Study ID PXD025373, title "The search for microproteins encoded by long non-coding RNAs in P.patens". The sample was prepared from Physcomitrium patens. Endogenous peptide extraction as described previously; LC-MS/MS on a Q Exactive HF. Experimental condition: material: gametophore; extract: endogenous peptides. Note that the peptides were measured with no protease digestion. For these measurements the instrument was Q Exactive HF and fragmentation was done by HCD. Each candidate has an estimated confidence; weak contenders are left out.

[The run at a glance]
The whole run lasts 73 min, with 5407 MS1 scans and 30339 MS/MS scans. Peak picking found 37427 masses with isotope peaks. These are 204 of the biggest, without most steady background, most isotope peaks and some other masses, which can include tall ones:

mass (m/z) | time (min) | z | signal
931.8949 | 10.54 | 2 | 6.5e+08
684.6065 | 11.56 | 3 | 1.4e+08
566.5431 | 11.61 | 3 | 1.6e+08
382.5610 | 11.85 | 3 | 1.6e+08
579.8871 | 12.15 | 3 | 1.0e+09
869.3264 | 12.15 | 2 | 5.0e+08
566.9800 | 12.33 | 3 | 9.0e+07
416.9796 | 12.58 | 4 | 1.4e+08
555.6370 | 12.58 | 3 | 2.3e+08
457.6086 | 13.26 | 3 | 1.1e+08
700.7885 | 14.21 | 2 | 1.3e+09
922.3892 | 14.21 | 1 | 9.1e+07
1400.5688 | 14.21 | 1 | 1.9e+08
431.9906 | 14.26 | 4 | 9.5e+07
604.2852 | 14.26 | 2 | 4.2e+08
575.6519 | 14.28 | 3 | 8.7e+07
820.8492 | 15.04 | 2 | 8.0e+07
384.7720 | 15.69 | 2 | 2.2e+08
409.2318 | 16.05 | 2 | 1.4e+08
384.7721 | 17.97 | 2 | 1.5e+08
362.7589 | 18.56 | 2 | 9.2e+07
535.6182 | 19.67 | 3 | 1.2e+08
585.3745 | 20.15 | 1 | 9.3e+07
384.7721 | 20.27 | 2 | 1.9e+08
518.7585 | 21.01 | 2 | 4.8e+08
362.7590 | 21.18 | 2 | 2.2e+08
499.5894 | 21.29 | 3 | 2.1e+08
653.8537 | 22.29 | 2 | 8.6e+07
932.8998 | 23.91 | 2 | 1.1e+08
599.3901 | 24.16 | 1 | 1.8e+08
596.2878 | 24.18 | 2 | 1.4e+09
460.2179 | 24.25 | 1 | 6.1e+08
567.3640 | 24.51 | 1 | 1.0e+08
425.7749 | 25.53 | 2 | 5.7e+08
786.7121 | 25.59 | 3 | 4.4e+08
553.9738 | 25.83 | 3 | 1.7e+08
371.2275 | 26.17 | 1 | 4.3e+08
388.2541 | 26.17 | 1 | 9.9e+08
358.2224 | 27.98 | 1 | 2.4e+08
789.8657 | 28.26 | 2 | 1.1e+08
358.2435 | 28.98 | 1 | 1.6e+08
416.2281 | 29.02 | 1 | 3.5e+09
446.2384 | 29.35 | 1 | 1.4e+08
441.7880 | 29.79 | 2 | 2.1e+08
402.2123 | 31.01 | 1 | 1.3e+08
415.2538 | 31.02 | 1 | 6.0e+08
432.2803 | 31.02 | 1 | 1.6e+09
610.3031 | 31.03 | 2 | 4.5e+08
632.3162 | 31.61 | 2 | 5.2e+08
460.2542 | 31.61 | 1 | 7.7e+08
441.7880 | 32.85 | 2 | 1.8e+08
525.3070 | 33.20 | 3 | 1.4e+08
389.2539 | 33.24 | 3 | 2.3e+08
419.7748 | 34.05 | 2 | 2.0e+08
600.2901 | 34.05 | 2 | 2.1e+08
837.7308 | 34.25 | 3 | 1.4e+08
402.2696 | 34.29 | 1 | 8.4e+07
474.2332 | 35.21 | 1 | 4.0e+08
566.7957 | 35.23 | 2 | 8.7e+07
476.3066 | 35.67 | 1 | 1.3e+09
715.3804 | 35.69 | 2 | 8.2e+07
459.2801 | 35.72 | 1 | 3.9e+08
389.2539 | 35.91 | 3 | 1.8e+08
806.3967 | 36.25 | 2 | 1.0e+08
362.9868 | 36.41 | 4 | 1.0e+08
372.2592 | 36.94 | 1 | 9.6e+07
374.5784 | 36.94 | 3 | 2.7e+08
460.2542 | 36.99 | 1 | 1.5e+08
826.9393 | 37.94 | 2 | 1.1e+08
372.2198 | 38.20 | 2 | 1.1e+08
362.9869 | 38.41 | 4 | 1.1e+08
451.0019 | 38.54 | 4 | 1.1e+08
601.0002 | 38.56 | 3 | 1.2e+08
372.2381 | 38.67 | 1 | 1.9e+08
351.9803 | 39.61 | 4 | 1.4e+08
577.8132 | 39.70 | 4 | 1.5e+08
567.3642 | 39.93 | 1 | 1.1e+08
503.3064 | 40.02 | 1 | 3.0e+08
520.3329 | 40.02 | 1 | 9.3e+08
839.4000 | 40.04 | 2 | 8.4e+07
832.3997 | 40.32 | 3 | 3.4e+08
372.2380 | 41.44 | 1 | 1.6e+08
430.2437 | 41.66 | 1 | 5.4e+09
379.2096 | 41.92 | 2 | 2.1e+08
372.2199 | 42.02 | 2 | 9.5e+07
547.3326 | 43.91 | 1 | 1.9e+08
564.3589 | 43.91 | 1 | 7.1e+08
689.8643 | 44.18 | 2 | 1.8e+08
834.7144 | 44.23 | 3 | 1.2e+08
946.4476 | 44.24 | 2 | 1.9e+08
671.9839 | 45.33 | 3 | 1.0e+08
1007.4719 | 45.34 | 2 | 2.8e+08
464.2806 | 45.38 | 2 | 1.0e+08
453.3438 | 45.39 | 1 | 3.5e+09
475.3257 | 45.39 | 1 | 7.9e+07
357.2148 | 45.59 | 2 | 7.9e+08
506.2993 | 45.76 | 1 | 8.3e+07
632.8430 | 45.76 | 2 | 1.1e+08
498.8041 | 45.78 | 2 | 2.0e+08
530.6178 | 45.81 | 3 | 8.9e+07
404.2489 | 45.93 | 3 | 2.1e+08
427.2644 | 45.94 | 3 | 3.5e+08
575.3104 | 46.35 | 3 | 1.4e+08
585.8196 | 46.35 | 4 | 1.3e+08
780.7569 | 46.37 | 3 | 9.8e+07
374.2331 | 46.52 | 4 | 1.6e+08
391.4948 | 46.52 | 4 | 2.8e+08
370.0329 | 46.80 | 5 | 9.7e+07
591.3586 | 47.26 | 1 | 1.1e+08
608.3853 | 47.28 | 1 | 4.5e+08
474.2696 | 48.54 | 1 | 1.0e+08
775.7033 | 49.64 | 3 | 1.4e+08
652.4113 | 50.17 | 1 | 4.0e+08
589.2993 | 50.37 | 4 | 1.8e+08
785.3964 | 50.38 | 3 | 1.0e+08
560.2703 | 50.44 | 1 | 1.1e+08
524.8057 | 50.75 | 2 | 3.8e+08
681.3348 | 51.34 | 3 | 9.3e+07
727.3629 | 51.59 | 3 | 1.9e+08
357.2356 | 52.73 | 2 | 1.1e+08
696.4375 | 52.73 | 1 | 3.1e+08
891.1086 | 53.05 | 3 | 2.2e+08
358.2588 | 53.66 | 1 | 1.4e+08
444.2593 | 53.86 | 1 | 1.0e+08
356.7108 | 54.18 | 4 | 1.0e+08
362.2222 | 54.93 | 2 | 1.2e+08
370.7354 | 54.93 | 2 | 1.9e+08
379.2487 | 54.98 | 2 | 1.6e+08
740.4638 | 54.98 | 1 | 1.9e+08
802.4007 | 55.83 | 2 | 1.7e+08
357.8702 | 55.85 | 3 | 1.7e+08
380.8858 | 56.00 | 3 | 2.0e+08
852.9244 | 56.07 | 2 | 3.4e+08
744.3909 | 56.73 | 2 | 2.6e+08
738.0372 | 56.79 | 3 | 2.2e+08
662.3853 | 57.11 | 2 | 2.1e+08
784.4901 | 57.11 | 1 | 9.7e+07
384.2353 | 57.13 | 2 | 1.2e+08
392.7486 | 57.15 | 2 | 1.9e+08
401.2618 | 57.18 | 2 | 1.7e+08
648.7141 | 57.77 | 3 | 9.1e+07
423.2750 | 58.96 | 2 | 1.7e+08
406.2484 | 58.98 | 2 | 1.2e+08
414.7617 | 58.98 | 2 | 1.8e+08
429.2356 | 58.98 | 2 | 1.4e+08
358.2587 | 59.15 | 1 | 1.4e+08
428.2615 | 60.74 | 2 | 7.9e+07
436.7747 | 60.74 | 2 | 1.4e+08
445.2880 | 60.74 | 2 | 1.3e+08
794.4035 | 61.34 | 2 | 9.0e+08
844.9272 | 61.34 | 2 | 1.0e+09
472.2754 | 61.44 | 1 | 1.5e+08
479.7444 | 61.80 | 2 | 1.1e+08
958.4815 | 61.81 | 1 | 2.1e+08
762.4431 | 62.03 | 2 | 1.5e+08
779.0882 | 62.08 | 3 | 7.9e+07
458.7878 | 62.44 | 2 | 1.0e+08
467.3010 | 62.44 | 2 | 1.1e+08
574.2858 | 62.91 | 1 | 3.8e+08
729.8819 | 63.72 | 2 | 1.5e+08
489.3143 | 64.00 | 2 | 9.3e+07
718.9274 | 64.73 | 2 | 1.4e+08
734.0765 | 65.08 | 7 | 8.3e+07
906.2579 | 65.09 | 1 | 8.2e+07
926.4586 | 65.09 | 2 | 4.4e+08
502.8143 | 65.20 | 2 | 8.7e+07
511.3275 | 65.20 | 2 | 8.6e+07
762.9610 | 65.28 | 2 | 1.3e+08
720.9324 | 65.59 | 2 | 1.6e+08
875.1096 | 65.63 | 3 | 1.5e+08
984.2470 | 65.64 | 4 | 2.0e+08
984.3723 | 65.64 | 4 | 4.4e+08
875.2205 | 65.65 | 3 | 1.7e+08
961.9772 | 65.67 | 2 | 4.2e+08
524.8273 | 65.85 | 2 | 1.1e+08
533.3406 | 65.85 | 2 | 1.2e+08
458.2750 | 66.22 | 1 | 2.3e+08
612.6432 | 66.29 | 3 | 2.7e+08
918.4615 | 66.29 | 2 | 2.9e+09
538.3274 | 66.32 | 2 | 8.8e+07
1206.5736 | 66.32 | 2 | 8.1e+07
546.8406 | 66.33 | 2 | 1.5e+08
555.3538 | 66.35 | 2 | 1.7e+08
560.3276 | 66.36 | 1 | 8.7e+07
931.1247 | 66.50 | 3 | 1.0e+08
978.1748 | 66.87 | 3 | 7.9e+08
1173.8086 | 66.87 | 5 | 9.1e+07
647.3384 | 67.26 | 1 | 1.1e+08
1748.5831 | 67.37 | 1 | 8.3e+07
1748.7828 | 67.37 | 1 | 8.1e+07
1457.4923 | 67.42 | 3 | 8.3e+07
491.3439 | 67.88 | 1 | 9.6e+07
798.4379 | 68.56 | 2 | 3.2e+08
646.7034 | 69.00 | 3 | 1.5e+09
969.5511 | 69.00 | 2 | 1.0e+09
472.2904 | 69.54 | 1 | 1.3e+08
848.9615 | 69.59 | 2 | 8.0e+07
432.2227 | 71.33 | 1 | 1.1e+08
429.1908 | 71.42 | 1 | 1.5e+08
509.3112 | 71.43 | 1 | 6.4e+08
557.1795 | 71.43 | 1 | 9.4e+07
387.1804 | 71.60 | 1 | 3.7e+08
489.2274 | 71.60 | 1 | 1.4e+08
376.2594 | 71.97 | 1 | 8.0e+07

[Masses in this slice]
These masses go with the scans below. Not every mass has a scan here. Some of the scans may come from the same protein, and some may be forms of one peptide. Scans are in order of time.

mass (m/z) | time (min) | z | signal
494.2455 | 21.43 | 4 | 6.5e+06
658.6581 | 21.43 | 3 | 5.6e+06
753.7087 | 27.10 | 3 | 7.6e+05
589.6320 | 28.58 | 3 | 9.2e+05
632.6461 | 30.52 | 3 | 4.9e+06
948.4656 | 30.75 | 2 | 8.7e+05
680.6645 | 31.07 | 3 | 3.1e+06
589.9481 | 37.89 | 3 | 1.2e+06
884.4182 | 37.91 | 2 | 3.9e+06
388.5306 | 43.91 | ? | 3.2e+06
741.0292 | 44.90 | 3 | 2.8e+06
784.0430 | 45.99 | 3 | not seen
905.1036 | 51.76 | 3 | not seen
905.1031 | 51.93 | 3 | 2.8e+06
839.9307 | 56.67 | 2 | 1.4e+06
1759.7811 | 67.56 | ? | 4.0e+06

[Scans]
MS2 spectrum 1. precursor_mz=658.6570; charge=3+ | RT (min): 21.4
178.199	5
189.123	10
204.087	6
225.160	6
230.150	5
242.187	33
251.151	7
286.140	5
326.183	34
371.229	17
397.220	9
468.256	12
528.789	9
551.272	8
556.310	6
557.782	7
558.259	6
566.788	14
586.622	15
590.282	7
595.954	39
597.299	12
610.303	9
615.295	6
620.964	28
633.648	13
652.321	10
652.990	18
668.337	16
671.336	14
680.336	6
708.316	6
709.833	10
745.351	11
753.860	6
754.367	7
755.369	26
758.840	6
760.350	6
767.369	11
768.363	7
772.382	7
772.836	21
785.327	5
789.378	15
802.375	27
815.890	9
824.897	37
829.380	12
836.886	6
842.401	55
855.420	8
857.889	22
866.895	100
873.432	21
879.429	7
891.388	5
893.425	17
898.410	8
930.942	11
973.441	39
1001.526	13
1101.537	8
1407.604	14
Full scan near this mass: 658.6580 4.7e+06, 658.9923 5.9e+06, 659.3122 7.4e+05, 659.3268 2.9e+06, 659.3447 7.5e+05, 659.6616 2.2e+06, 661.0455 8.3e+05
Fragment matches:
189.123  y2+
326.183  y3+
397.220  y4+
468.256  y5+
597.299  y6+
668.337  y7+
755.369  y8+
842.401  y9+
973.441  y10+
1101.537  y11+
551.272  y11++
652.321  y13++
709.833  y14++
745.351  y15++
802.375  y16++
866.895  y17++
930.942  y18++
620.964  y18+++
242.187  b2+
371.229  b3+
556.310  b5+
671.336  b6+
772.382  b7+
873.432  b8+
1001.526  b9+
566.788  b10++
610.303  b11++
753.860  b14++
789.378  b15++
824.897  b16++
893.425  b17++
857.889  y17-H2O++
225.160  b2-NH3+
754.367  b7-H2O+
855.420  b8-H2O+
557.782  b10-H2O++
680.336  b13-H2O++
815.890  b16-H2O++
230.150  internal TK
251.151  internal HL
Candidate: LKENADTTKMSSAEAAHLG
How sure: very strong
Source protein: Uncharacterized protein (PHYPA_010347, A0A2K1KBL7)

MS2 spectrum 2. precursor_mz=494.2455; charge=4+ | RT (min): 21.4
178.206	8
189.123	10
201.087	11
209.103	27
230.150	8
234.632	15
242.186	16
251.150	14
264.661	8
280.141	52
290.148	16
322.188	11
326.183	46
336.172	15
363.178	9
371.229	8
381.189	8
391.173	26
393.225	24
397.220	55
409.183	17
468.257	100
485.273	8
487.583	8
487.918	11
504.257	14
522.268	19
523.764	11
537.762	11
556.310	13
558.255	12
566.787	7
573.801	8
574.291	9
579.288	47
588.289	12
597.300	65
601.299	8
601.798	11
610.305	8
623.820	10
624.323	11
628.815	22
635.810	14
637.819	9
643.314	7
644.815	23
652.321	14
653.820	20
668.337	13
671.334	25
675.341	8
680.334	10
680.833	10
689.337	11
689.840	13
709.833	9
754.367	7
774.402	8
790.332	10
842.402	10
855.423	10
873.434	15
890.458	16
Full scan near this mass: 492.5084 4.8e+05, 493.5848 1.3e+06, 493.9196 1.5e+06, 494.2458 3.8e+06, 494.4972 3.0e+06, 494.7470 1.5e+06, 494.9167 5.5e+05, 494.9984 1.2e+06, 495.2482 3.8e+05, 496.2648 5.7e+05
The same neutral mass as scan 1, at another charge and at about the same time. The peaks in common include that scan's y3+, y4+, y5+, y6+, y7+, y9+, y13++ and y14++.
Fragment matches:
189.123  y2+
326.183  y3+
397.220  y4+
468.257  y5+
234.632  y5++
597.300  y6+
668.337  y7+
842.402  y9+
601.798  y12++
652.321  y13++
709.833  y14++
242.186  b2+
371.229  b3+
485.273  b4+
556.310  b5+
671.334  b6+
336.172  b6++
873.434  b8+
566.787  b10++
610.305  b11++
653.820  b12++
689.337  b13++
579.288  y6-H2O+
290.148  y6-H2O++
643.314  y13-H2O++
754.367  b7-H2O+
855.423  b8-H2O+
601.299  b11-H2O++
644.815  b12-H2O++
680.334  b13-H2O++
201.087  internal AE
209.103  internal AH
230.150  internal TK
251.150  internal HL
280.141  internal AAH
322.188  internal AHL
393.225  internal AAHL
409.183  internal EAAH
680.833  b13-H2O++ iso1
689.840  b13++ iso1
Candidate: LKENADTTKMSSAEAAHLG
How sure: very strong
Source protein: Uncharacterized protein (PHYPA_010347, A0A2K1KBL7)

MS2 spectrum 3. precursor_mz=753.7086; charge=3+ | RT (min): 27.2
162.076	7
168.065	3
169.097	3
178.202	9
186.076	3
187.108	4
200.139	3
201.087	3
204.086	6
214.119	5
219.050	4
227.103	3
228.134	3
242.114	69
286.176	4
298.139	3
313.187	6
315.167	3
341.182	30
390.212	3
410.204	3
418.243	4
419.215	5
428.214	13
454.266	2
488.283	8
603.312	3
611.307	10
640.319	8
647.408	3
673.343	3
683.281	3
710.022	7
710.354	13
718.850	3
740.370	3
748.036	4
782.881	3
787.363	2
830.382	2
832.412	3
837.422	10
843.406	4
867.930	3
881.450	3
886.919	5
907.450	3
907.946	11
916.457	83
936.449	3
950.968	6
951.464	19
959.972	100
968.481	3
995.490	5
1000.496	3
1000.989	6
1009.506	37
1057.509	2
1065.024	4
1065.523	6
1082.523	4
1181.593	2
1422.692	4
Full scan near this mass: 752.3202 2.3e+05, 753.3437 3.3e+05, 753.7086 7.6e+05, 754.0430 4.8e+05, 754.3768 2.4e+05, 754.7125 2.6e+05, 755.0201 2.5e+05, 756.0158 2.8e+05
Fragment matches:
488.283  y4+
603.312  y5+
740.370  y6+
837.422  y7+
419.215  y7++
951.464  y8+
718.850  y12++
782.881  y13++
832.412  y14++
867.930  y15++
916.457  y16++
959.972  y17++
640.319  y17+++
1009.506  y18++
673.343  y18+++
242.114  b2+
341.182  b3+
428.214  b4+
1422.692  b13+
907.450  y16-H2O++
907.946  y16-NH3++
950.968  y17-H2O++
1000.496  y18-H2O++
1000.989  y18-NH3++
1065.024  y19-NH3++
410.204  b4-H2O+
214.119  a2+
313.187  a3+
748.036  p-NH3+++
169.097  internal PA
187.108  internal VS
200.139  internal QV-CO
201.087  internal EA
228.134  internal QV
315.167  internal QVS
1065.523  y19-NH3++ iso1
Candidate: [Acetyl]-AQVSPAVQREAENPHDNNLK
How sure: very strong
Source protein: VOC domain-containing protein (LOC112280958, A0A2K1KMY8)

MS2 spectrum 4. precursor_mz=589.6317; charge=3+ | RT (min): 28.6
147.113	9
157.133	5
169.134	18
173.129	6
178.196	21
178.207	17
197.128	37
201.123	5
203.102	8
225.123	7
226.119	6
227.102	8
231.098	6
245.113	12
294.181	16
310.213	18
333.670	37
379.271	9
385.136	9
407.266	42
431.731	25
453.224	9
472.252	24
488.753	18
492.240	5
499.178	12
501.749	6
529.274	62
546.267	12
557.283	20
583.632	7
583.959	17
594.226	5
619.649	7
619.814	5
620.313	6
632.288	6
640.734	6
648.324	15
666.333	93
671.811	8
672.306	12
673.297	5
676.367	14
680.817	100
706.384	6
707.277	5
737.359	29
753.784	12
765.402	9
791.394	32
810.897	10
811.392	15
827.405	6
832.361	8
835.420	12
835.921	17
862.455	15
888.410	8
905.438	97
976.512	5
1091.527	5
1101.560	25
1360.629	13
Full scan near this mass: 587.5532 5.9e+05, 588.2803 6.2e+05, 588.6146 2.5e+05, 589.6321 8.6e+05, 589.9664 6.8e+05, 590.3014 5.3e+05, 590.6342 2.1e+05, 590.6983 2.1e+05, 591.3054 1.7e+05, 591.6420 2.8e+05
Fragment matches:
147.113  y1+
472.252  y5+
529.274  y6+
666.333  y7+
333.670  y7++
765.402  y8+
862.455  y9+
431.731  y9++
488.753  y10++
1091.527  y11+
546.267  y11++
632.288  y13++
1360.629  y14+
680.817  y14++
737.359  y15++
835.420  y17++
557.283  y17+++
294.181  b3+
407.266  b4+
676.367  b7+
791.394  b8+
905.438  b9+
1101.560  b11+
619.814  b12++
648.324  b13++
810.897  b17++
671.811  y14-H2O++
672.306  y14-NH3++
888.410  b9-NH3+
379.271  a4+
583.632  p-H2O+++
583.959  p-NH3+++
169.134  internal PV-CO
197.128  internal PV
310.213  internal PVL
385.136  internal PGDD
499.178  internal PGDDN
620.313  b12++ iso1
811.392  b17++ iso1
835.921  y17++ iso1
Candidate: PPVLPGDDNPVHGPGGNK
How sure: very strong
Source protein: Uncharacterized protein (PHYPA_010347, A0A2K1KBL7)

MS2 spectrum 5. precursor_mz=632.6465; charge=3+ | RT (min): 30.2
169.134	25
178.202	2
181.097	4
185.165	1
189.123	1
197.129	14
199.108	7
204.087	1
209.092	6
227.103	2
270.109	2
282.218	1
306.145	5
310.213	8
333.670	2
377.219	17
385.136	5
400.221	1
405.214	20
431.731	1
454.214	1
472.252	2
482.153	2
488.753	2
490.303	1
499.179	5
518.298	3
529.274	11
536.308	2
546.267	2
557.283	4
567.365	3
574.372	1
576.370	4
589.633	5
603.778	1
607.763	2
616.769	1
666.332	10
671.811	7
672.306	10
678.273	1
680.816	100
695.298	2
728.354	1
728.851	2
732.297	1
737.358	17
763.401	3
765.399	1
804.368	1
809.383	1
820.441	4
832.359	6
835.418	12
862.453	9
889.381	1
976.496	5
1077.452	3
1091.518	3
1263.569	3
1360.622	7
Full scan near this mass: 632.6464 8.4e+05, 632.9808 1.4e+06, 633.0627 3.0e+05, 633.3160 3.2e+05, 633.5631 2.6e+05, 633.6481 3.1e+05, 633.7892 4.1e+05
Relative to scan 4, the neutral mass is about 129.04 Da heavier. Recurring here: that scan's y10++, y11+, y11++, y14+, y14++, y15++, y17++ and y17+++. Moved by the same mass: that scan's b4+ to 536.308 (b5+ here).
Fragment matches:
472.252  y5+
529.274  y6+
666.332  y7+
333.670  y7++
765.399  y8+
862.453  y9+
431.731  y9++
976.496  y10+
488.753  y10++
1091.518  y11+
546.267  y11++
603.778  y12++
1263.569  y13+
1360.622  y14+
680.816  y14++
737.358  y15++
835.418  y17++
557.283  y17+++
589.633  y18+++
227.103  b2+
536.308  b5+
671.811  y14-H2O++
672.306  y14-NH3++
728.354  y15-H2O++
728.851  y15-NH3++
209.092  b2-H2O+
306.145  b3-H2O+
405.214  b4-H2O+
518.298  b5-H2O+
809.383  b17-H2O++
199.108  a2+
169.134  internal PV-CO
197.129  internal PV
270.109  internal PGD
310.213  internal PVL
385.136  internal PGDD
499.179  internal PGDDN
Candidate: EPPVLPGDDNPVHGPGGNK
How sure: very strong
Source protein: Uncharacterized protein (PHYPA_010347, A0A2K1KBL7)

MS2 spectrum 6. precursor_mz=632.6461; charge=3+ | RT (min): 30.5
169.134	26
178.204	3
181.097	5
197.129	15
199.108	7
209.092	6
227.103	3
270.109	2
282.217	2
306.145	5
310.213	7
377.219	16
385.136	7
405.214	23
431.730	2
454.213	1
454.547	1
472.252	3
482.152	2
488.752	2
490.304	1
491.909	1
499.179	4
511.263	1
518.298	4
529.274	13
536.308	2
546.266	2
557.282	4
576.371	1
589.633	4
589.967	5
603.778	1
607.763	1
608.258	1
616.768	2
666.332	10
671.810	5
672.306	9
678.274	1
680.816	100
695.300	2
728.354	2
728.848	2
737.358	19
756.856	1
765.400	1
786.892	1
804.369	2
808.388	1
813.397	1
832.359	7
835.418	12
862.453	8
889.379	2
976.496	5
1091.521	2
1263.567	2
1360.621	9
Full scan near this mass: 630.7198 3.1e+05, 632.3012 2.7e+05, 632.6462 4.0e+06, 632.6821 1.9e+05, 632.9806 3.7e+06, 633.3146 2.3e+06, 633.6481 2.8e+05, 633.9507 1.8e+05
The same precursor as scan 5 and at about the same time. The peaks in common include scan 5's y12++, y13+, y14+, y14++, y15++, y17++, y17+++ and y18+++.
Fragment matches:
472.252  y5+
529.274  y6+
666.332  y7+
765.400  y8+
862.453  y9+
431.730  y9++
976.496  y10+
488.752  y10++
1091.521  y11+
546.266  y11++
603.778  y12++
1263.567  y13+
1360.621  y14+
680.816  y14++
737.358  y15++
786.892  y16++
835.418  y17++
557.282  y17+++
589.633  y18+++
227.103  b2+
536.308  b5+
671.810  y14-H2O++
672.306  y14-NH3++
728.354  y15-H2O++
728.848  y15-NH3++
209.092  b2-H2O+
306.145  b3-H2O+
405.214  b4-H2O+
518.298  b5-H2O+
199.108  a2+
169.134  internal PV-CO
197.129  internal PV
270.109  internal PGD
310.213  internal PVL
385.136  internal PGDD
499.179  internal PGDDN
589.967  y18+++ iso1
Candidate: EPPVLPGDDNPVHGPGGNK
How sure: very strong
Source protein: Uncharacterized protein (PHYPA_010347, A0A2K1KBL7)

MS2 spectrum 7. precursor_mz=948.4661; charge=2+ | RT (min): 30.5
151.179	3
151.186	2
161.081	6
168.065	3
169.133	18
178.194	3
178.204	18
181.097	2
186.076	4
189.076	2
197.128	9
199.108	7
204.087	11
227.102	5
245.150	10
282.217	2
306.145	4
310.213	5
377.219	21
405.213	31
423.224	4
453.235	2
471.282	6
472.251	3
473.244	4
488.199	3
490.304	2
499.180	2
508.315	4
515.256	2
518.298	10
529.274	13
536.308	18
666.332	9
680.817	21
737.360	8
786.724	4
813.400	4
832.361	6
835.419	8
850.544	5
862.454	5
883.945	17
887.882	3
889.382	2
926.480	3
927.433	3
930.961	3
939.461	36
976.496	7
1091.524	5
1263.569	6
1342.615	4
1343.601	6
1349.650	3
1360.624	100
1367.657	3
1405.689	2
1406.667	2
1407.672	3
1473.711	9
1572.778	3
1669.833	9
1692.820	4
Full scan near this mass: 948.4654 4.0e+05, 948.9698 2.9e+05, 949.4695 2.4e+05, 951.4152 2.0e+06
Same neutral mass as scan 5, at another charge and at about the same time. Shared peaks include that scan's y9+, y10+, y11+, y13+, y14+, y14++, y15++ and y17++.
Fragment matches:
472.251  y5+
529.274  y6+
666.332  y7+
862.454  y9+
976.496  y10+
1091.524  y11+
1263.569  y13+
1360.624  y14+
680.817  y14++
1473.711  y15+
737.360  y15++
1572.778  y16+
1669.833  y17+
835.419  y17++
883.945  y18++
227.102  b2+
423.224  b4+
536.308  b5+
1367.657  b13+
1342.615  y14-H2O+
1343.601  y14-NH3+
306.145  b3-H2O+
405.213  b4-H2O+
518.298  b5-H2O+
1349.650  b13-H2O+
1406.667  b14-H2O+
199.108  a2+
508.315  a5+
939.461  p-H2O++
169.133  internal PV-CO
197.128  internal PV
310.213  internal PVL
499.180  internal PGDDN
1407.672  b14-H2O+ iso1
Candidate: EPPVLPGDDNPVHGPGGNK
How sure: very strong
Source protein: Uncharacterized protein (PHYPA_010347, A0A2K1KBL7)

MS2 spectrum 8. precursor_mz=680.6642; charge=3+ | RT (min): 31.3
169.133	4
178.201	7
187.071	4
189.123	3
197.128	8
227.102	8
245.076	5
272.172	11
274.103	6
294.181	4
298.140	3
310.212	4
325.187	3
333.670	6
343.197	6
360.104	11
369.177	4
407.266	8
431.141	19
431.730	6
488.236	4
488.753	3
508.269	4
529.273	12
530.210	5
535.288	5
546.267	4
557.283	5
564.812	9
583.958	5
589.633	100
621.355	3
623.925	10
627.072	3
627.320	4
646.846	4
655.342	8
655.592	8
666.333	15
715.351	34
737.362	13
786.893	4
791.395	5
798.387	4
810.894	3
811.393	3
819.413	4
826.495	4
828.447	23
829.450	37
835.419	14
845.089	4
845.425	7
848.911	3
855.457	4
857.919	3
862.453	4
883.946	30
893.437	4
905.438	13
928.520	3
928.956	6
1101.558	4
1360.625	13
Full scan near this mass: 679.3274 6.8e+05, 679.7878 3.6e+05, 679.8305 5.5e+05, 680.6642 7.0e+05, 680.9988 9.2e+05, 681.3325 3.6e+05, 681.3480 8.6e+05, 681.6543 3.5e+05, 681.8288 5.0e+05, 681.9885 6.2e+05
Relative to scan 5, this peptide measures about 144.05 Da heavier. Recurring here: that scan's y9+, y9++, y10++, y11++, y14+, y15++, y17++ and y18+++.
Fragment matches:
529.273  y6+
666.333  y7+
333.670  y7++
862.453  y9+
431.730  y9++
488.753  y10++
546.267  y11++
1360.625  y14+
737.362  y15++
786.893  y16++
835.419  y17++
883.946  y18++
589.633  y18+++
274.103  b3+
845.425  y9-NH3+
294.181  internal PPV
310.212  internal PVL
407.266  internal PPVL
Candidate: SGEPPVLPGDDNPVHGPGGNK
How sure: very strong
Source protein: Uncharacterized protein (PHYPA_010347, A0A2K1KBL7)
Probably co-isolated: DEDAVPAGVKVEE (2+), giving b2+ 245.076, b3+ 360.104, b4+ 431.141, b5+ 530.210, y8+ 828.447

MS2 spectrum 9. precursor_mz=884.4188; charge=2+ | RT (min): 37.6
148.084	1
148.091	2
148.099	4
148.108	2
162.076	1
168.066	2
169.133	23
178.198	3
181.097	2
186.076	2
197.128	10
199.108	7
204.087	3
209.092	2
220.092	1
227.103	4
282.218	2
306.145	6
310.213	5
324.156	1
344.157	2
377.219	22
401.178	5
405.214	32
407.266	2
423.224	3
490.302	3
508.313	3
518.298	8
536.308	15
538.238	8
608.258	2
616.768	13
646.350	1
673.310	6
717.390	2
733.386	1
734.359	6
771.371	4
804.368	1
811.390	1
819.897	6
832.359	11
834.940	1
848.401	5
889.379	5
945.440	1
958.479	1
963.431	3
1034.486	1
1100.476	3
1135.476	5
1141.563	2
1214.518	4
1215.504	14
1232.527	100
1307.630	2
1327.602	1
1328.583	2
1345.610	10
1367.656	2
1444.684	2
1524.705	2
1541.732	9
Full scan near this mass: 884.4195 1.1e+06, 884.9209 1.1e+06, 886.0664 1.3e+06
Against scan 6, the neutral mass is about 128.09 Da lighter. The peaks in common include scan 6's b2+ and b5+. Shifted by that mass: that scan's y5+ to 344.157 (y4+ here), y6+ to 401.178 (y5+ here), y7+ to 538.238 (y6+ here), y9+ to 734.359 (y8+ here), y10+ to 848.401 (y9+ here).
Fragment matches:
344.157  y4+
401.178  y5+
538.238  y6+
734.359  y8+
848.401  y9+
963.431  y10+
1135.476  y12+
1232.527  y13+
616.768  y13++
1345.610  y14+
673.310  y14++
1444.684  y15+
1541.732  y16+
771.371  y16++
819.897  y17++
227.103  b2+
324.156  b3+
423.224  b4+
536.308  b5+
1034.486  b10+
1367.656  b13+
1214.518  y13-H2O+
1215.504  y13-NH3+
608.258  y13-NH3++
1327.602  y14-H2O+
1328.583  y14-NH3+
1524.705  y16-NH3+
811.390  y17-NH3++
209.092  b2-H2O+
306.145  b3-H2O+
405.214  b4-H2O+
518.298  b5-H2O+
199.108  a2+
508.313  a5+
169.133  internal PV-CO
197.128  internal PV
310.213  internal PVL
407.266  internal PPVL
Candidate: EPPVLPGDDNPVHGPGGN
How sure: very strong
Source protein: Uncharacterized protein (PHYPA_010347, A0A2K1KBL7)

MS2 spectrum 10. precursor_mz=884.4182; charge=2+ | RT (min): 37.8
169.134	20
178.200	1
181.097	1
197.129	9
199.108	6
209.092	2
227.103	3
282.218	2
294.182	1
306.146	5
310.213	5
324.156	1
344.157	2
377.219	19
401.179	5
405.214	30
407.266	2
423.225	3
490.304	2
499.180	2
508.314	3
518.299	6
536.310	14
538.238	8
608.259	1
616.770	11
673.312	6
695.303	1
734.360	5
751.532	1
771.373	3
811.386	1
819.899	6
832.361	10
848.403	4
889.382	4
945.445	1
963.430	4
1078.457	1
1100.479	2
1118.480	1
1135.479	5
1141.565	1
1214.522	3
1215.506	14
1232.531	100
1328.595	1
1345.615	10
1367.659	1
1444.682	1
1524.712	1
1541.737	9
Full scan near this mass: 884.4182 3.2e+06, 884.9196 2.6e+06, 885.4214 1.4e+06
Same precursor as scan 9 and at about the same time. Recurring here: scan 9's y13+, y13++, y14+, y14++, y15+, y16+, y16++ and y17++.
Fragment matches:
344.157  y4+
401.179  y5+
538.238  y6+
734.360  y8+
848.403  y9+
963.430  y10+
1078.457  y11+
1135.479  y12+
1232.531  y13+
616.770  y13++
1345.615  y14+
673.312  y14++
1444.682  y15+
1541.737  y16+
771.373  y16++
819.899  y17++
227.103  b2+
324.156  b3+
423.225  b4+
536.310  b5+
1367.659  b13+
1214.522  y13-H2O+
1215.506  y13-NH3+
608.259  y13-NH3++
1328.595  y14-NH3+
1524.712  y16-NH3+
811.386  y17-NH3++
209.092  b2-H2O+
306.146  b3-H2O+
405.214  b4-H2O+
518.299  b5-H2O+
199.108  a2+
508.314  a5+
169.134  internal PV-CO
197.129  internal PV
294.182  internal PPV
310.213  internal PVL
407.266  internal PPVL
499.180  internal PGDDN
Candidate: EPPVLPGDDNPVHGPGGN
How sure: very strong
Source protein: Uncharacterized protein (PHYPA_010347, A0A2K1KBL7)

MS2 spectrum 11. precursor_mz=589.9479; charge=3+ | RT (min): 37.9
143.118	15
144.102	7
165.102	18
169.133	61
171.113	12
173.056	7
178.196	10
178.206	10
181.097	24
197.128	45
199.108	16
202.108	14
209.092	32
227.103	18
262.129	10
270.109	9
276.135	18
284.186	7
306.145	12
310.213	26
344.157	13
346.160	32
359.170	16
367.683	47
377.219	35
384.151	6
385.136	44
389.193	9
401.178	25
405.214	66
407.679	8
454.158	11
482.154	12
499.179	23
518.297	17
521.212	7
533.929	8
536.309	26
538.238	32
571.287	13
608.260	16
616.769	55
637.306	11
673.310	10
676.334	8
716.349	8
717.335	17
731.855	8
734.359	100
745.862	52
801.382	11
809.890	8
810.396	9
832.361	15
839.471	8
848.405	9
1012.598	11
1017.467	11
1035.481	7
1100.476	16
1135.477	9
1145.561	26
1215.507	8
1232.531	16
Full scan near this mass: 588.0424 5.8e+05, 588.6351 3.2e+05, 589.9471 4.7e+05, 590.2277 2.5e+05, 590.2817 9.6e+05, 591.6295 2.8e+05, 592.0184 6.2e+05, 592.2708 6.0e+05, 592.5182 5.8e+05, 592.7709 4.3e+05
The same neutral mass as scan 10, at another charge and at about the same time. Recurring here: that scan's y5+, y6+, y8+, y9+, y12+, y13+, y13++ and y14++.
Fragment matches:
344.157  y4+
401.178  y5+
538.238  y6+
637.306  y7+
734.359  y8+
367.683  y8++
848.405  y9+
1135.477  y12+
1232.531  y13+
616.769  y13++
673.310  y14++
227.103  b2+
536.309  b5+
173.056  y2-NH3+
384.151  y5-NH3+
521.212  y6-NH3+
717.335  y8-NH3+
359.170  y8-NH3++
1215.507  y13-NH3+
608.260  y13-NH3++
209.092  b2-H2O+
306.145  b3-H2O+
405.214  b4-H2O+
518.297  b5-H2O+
199.108  a2+
169.133  internal PV-CO
197.128  internal PV
270.109  internal PGD
310.213  internal PVL
385.136  internal PGDD
499.179  internal PGDDN
Candidate: EPPVLPGDDNPVHGPGGN
How sure: very strong
Source protein: Uncharacterized protein (PHYPA_010347, A0A2K1KBL7)

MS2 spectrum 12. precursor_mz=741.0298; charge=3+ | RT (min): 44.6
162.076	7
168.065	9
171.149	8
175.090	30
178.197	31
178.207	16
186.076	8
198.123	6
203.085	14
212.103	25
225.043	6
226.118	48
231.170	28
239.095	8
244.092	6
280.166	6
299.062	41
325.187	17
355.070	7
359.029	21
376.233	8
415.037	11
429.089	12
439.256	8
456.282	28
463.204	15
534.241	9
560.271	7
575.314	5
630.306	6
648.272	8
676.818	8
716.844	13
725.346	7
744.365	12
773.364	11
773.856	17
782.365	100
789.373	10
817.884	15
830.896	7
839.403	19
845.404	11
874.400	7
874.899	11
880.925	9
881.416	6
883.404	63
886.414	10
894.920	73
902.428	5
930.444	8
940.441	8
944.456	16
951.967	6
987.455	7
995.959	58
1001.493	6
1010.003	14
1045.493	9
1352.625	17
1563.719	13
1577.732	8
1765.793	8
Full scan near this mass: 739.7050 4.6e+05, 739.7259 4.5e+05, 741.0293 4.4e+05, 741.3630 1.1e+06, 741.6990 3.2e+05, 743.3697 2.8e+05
Fragment matches:
231.170  y2+
456.282  y4+
1010.003  y18++
203.085  b2+
725.346  b13++
1577.732  b14+
789.373  b14++
817.884  b15++
1765.793  b16+
883.404  b16++
995.959  b18++
1045.493  b19++
439.256  y4-NH3+
1001.493  y18-NH3++
874.400  b16-H2O++
874.899  b16-NH3++
987.455  b18-NH3++
175.090  a2+
325.187  internal PQV
Candidate: AMPNPSEHKISQEQGMPQVL
How sure: strong
Source protein: PITH domain-containing protein (LOC112275041, A9SLV6)

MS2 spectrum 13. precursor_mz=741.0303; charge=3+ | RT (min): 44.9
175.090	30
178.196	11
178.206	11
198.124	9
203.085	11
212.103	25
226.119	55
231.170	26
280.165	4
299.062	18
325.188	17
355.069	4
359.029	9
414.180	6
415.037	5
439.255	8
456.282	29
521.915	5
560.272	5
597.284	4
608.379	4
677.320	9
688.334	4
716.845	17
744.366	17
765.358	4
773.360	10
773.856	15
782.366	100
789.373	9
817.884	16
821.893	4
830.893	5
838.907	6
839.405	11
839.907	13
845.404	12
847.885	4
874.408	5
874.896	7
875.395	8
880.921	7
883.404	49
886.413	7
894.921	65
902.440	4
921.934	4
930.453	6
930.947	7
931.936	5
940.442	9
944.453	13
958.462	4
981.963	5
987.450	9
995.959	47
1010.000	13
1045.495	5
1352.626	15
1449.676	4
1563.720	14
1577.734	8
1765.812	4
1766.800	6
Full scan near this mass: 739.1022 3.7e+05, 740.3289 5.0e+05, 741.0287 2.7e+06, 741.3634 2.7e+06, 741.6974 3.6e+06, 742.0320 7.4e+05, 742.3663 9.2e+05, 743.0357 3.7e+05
Same precursor as scan 12 and at about the same time. The peaks in common include scan 12's b15++, b16+, b16++, b18++, b19++, y2+, y4+ and y18++.
Fragment matches:
231.170  y2+
456.282  y4+
1010.000  y18++
203.085  b2+
414.180  b4+
1449.676  b13+
1577.734  b14+
789.373  b14++
817.884  b15++
1765.812  b16+
883.404  b16++
931.936  b17++
995.959  b18++
1045.495  b19++
439.255  y4-NH3+
874.896  b16-NH3++
987.450  b18-NH3++
175.090  a2+
325.188  internal PQV
875.395  b16-NH3++ iso1
Candidate: AMPNPSEHKISQEQGMPQVL
How sure: strong
Source protein: PITH domain-containing protein (LOC112275041, A9SLV6)

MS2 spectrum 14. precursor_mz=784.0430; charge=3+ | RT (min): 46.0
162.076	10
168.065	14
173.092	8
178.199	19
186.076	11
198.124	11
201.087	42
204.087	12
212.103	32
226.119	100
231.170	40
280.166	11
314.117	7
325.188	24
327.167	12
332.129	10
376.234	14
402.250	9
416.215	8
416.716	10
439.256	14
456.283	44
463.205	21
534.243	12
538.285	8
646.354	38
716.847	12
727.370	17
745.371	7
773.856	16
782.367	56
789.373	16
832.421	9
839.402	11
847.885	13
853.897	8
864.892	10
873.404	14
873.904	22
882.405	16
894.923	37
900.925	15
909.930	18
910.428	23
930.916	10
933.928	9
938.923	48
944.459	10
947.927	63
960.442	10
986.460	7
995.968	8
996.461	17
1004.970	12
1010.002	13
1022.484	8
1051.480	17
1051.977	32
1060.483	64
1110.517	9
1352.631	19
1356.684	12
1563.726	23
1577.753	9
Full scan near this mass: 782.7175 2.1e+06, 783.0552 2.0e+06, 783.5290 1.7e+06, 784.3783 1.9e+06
Compared with scan 13, this peptide measures about 129.04 Da heavier. The peaks in common include that scan's y2+, y4+ and y18++. Moved by the same mass, divided by the ion's charge: scan 13's b2+ to 332.129 (b3+ here), b14++ to 853.897 (b15++ here), b15++ to 882.405 (b16++ here), b16++ to 947.927 (b17++ here), b17++ to 996.461 (b18++ here).
Fragment matches:
231.170  y2+
456.283  y4+
1010.002  y18++
201.087  b2+
332.129  b3+
853.897  b15++
882.405  b16++
947.927  b17++
996.461  b18++
1060.483  b19++
439.256  y4-NH3+
314.117  b3-H2O+
873.404  b16-H2O++
938.923  b17-H2O++
1051.480  b19-H2O++
1051.977  b19-NH3++
173.092  a2+
325.188  internal PQV
873.904  b16-H2O++ iso1
Candidate: EAMPNPSEHKISQEQGMPQVL
How sure: strong
Source protein: PITH domain-containing protein (LOC112275041, A9SLV6)

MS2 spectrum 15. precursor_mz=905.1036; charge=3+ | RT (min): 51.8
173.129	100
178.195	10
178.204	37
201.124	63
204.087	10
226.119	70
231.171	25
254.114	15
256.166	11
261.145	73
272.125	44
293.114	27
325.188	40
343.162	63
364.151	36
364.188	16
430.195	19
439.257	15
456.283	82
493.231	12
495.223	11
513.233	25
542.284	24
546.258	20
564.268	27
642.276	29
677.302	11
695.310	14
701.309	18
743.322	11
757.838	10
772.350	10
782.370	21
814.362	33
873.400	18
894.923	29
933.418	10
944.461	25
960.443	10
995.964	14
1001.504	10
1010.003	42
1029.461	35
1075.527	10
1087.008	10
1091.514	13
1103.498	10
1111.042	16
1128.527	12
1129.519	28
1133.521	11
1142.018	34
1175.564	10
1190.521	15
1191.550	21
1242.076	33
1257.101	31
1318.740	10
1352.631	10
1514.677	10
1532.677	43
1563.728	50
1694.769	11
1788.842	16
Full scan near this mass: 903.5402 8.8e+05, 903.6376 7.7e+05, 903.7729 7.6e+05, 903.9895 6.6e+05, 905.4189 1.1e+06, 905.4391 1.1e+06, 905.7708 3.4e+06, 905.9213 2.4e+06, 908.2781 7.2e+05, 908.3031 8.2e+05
Against scan 14, the neutral mass is about 363.18 Da heavier. Shared peaks include that scan's y2+, y4+ and y18++. Shifted by that mass, divided by the ion's charge: scan 14's b2+ to 564.268 (b5+ here), b3+ to 695.310 (b6+ here), b17++ to 1129.519 (b20++ here), b19++ to 1242.076 (b22++ here).
Fragment matches:
231.171  y2+
456.283  y4+
1010.003  y18++
1075.527  y19++
1111.042  y20++
1175.564  y21++
1257.101  y22++
201.124  b2+
364.188  b3+
493.231  b4+
564.268  b5+
695.310  b6+
1129.519  b20++
1242.076  b22++
439.257  y4-NH3+
546.258  b5-H2O+
677.302  b6-H2O+
173.129  a2+
325.188  internal PQV
364.151  internal YEA
Candidate: TVYEAMPNPSEHKISQEQGMPQVL
How sure: strong
Source protein: PITH domain-containing protein (LOC112275041, A9SLV6)

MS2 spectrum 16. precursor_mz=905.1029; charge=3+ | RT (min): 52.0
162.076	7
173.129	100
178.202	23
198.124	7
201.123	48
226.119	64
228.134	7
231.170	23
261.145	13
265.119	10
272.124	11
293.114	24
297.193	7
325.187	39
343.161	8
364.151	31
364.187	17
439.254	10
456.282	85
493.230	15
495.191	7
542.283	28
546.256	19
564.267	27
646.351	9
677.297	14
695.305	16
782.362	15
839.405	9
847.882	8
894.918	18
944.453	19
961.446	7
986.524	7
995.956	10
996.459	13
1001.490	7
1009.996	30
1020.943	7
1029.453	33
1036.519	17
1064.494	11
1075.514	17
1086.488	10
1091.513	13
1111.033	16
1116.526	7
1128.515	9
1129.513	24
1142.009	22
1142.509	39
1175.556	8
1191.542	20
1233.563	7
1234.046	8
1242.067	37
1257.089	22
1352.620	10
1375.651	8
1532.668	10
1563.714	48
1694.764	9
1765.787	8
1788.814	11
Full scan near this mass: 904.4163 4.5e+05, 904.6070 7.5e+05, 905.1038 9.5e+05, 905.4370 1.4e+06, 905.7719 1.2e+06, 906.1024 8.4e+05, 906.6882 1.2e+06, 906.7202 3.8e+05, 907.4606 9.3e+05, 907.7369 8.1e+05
Same precursor as scan 15 and at about the same time. Recurring here: scan 15's b22++, y2+, y4+, y18++, y19++, y20++, y21++ and y22++.
Fragment matches:
231.170  y2+
456.282  y4+
1116.526  y10+
1009.996  y18++
1075.514  y19++
1111.033  y20++
1175.556  y21++
1257.089  y22++
201.123  b2+
364.187  b3+
493.230  b4+
564.267  b5+
695.305  b6+
1129.513  b20++
1242.067  b22++
439.254  y4-NH3+
1001.490  y18-NH3++
546.256  b5-H2O+
677.297  b6-H2O+
1233.563  b22-NH3++
173.129  a2+
198.124  internal PQ-CO
226.119  internal PQ
228.134  internal QV
265.119  internal YE-CO
293.114  internal YE
325.187  internal PQV
364.151  internal YEA
495.191  internal YEAM
Candidate: TVYEAMPNPSEHKISQEQGMPQVL
How sure: strong
Source protein: PITH domain-containing protein (LOC112275041, A9SLV6)

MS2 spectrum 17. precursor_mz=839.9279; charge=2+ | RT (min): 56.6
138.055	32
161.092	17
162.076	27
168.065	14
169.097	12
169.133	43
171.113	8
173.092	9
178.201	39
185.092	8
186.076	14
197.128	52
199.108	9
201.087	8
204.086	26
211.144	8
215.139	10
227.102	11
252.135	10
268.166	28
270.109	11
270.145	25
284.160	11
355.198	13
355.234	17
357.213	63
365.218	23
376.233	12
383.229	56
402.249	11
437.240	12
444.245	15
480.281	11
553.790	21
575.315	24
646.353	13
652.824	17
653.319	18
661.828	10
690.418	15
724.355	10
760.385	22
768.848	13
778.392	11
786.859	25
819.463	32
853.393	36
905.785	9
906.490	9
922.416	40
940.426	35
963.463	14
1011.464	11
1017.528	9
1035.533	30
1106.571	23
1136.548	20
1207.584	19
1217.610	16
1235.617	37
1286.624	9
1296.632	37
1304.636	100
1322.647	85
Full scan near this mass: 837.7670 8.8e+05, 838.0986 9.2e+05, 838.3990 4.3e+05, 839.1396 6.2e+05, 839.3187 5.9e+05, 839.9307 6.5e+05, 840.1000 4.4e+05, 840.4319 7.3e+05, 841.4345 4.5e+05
Fragment matches:
161.092  y2+
357.213  y4+
444.245  y5+
1296.632  y13+
169.097  b2+
270.145  b3+
383.229  b4+
480.281  b5+
690.418  b7+
819.463  b8+
906.490  b9+
1035.533  b10+
1106.571  b11+
1235.617  b12+
1322.647  b13+
252.135  b3-H2O+
365.218  b4-H2O+
1017.528  b10-H2O+
1217.610  b12-H2O+
1304.636  b13-H2O+
355.234  a4+
169.133  internal PV-CO
171.113  internal VA
173.092  internal EA-CO
185.092  internal SP
197.128  internal PV
199.108  internal PT
201.087  internal EA
211.144  internal LP
215.139  internal TL
268.166  internal PVA
284.160  internal SPV
355.198  internal SPVA
437.240  internal PPLE
653.319  internal PPLESE
Candidate: APTLPPLESEAESPVAA
How sure: very strong
Source protein: Small ribosomal subunit protein uS17c (LOC112277548, A0A2K1L7Z0)

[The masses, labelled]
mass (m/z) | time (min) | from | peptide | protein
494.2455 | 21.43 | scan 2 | LKENADTTKMSSAEAAHLG | Uncharacterized protein (A0A2K1KBL7)
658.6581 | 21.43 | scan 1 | LKENADTTKMSSAEAAHLG | Uncharacterized protein (A0A2K1KBL7)
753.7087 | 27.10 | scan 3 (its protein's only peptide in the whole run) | [Acetyl]-AQVSPAVQREAENPHDNNLK | VOC domain-containing protein (A0A2K1KMY8) (rests on one peptide)
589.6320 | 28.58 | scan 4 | PPVLPGDDNPVHGPGGNK | Uncharacterized protein (A0A2K1KBL7)
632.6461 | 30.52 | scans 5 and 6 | EPPVLPGDDNPVHGPGGNK | Uncharacterized protein (A0A2K1KBL7)
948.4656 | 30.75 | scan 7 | EPPVLPGDDNPVHGPGGNK | Uncharacterized protein (A0A2K1KBL7)
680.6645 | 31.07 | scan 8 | SGEPPVLPGDDNPVHGPGGNK | Uncharacterized protein (A0A2K1KBL7)
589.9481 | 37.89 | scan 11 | EPPVLPGDDNPVHGPGGN | Uncharacterized protein (A0A2K1KBL7)
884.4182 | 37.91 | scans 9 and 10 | EPPVLPGDDNPVHGPGGN | Uncharacterized protein (A0A2K1KBL7)
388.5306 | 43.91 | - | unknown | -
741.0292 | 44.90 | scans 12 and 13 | AMPNPSEHKISQEQGMPQVL | PITH domain-containing protein (A9SLV6)
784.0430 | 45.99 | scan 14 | EAMPNPSEHKISQEQGMPQVL | PITH domain-containing protein (A9SLV6)
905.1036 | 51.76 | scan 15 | TVYEAMPNPSEHKISQEQGMPQVL | PITH domain-containing protein (A9SLV6)
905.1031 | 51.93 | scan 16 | TVYEAMPNPSEHKISQEQGMPQVL | PITH domain-containing protein (A9SLV6)
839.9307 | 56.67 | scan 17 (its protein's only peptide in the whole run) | APTLPPLESEAESPVAA | Small ribosomal subunit protein uS17c (A0A2K1L7Z0) (rests on one peptide)
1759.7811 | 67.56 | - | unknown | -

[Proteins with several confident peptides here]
- Scans 1, 2, 4, 5, 6, 7, 8, 9, 10 and 11: 5 peptides of Uncharacterized protein (PHYPA_010347, A0A2K1KBL7). These scans cover residues 92-110 and 242-262 of its 273 residues.
- Scans 12, 13, 14, 15 and 16: 3 peptides of PITH domain-containing protein (LOC112275041, A9SLV6). These scans cover residues 179-202 of its 202 residues.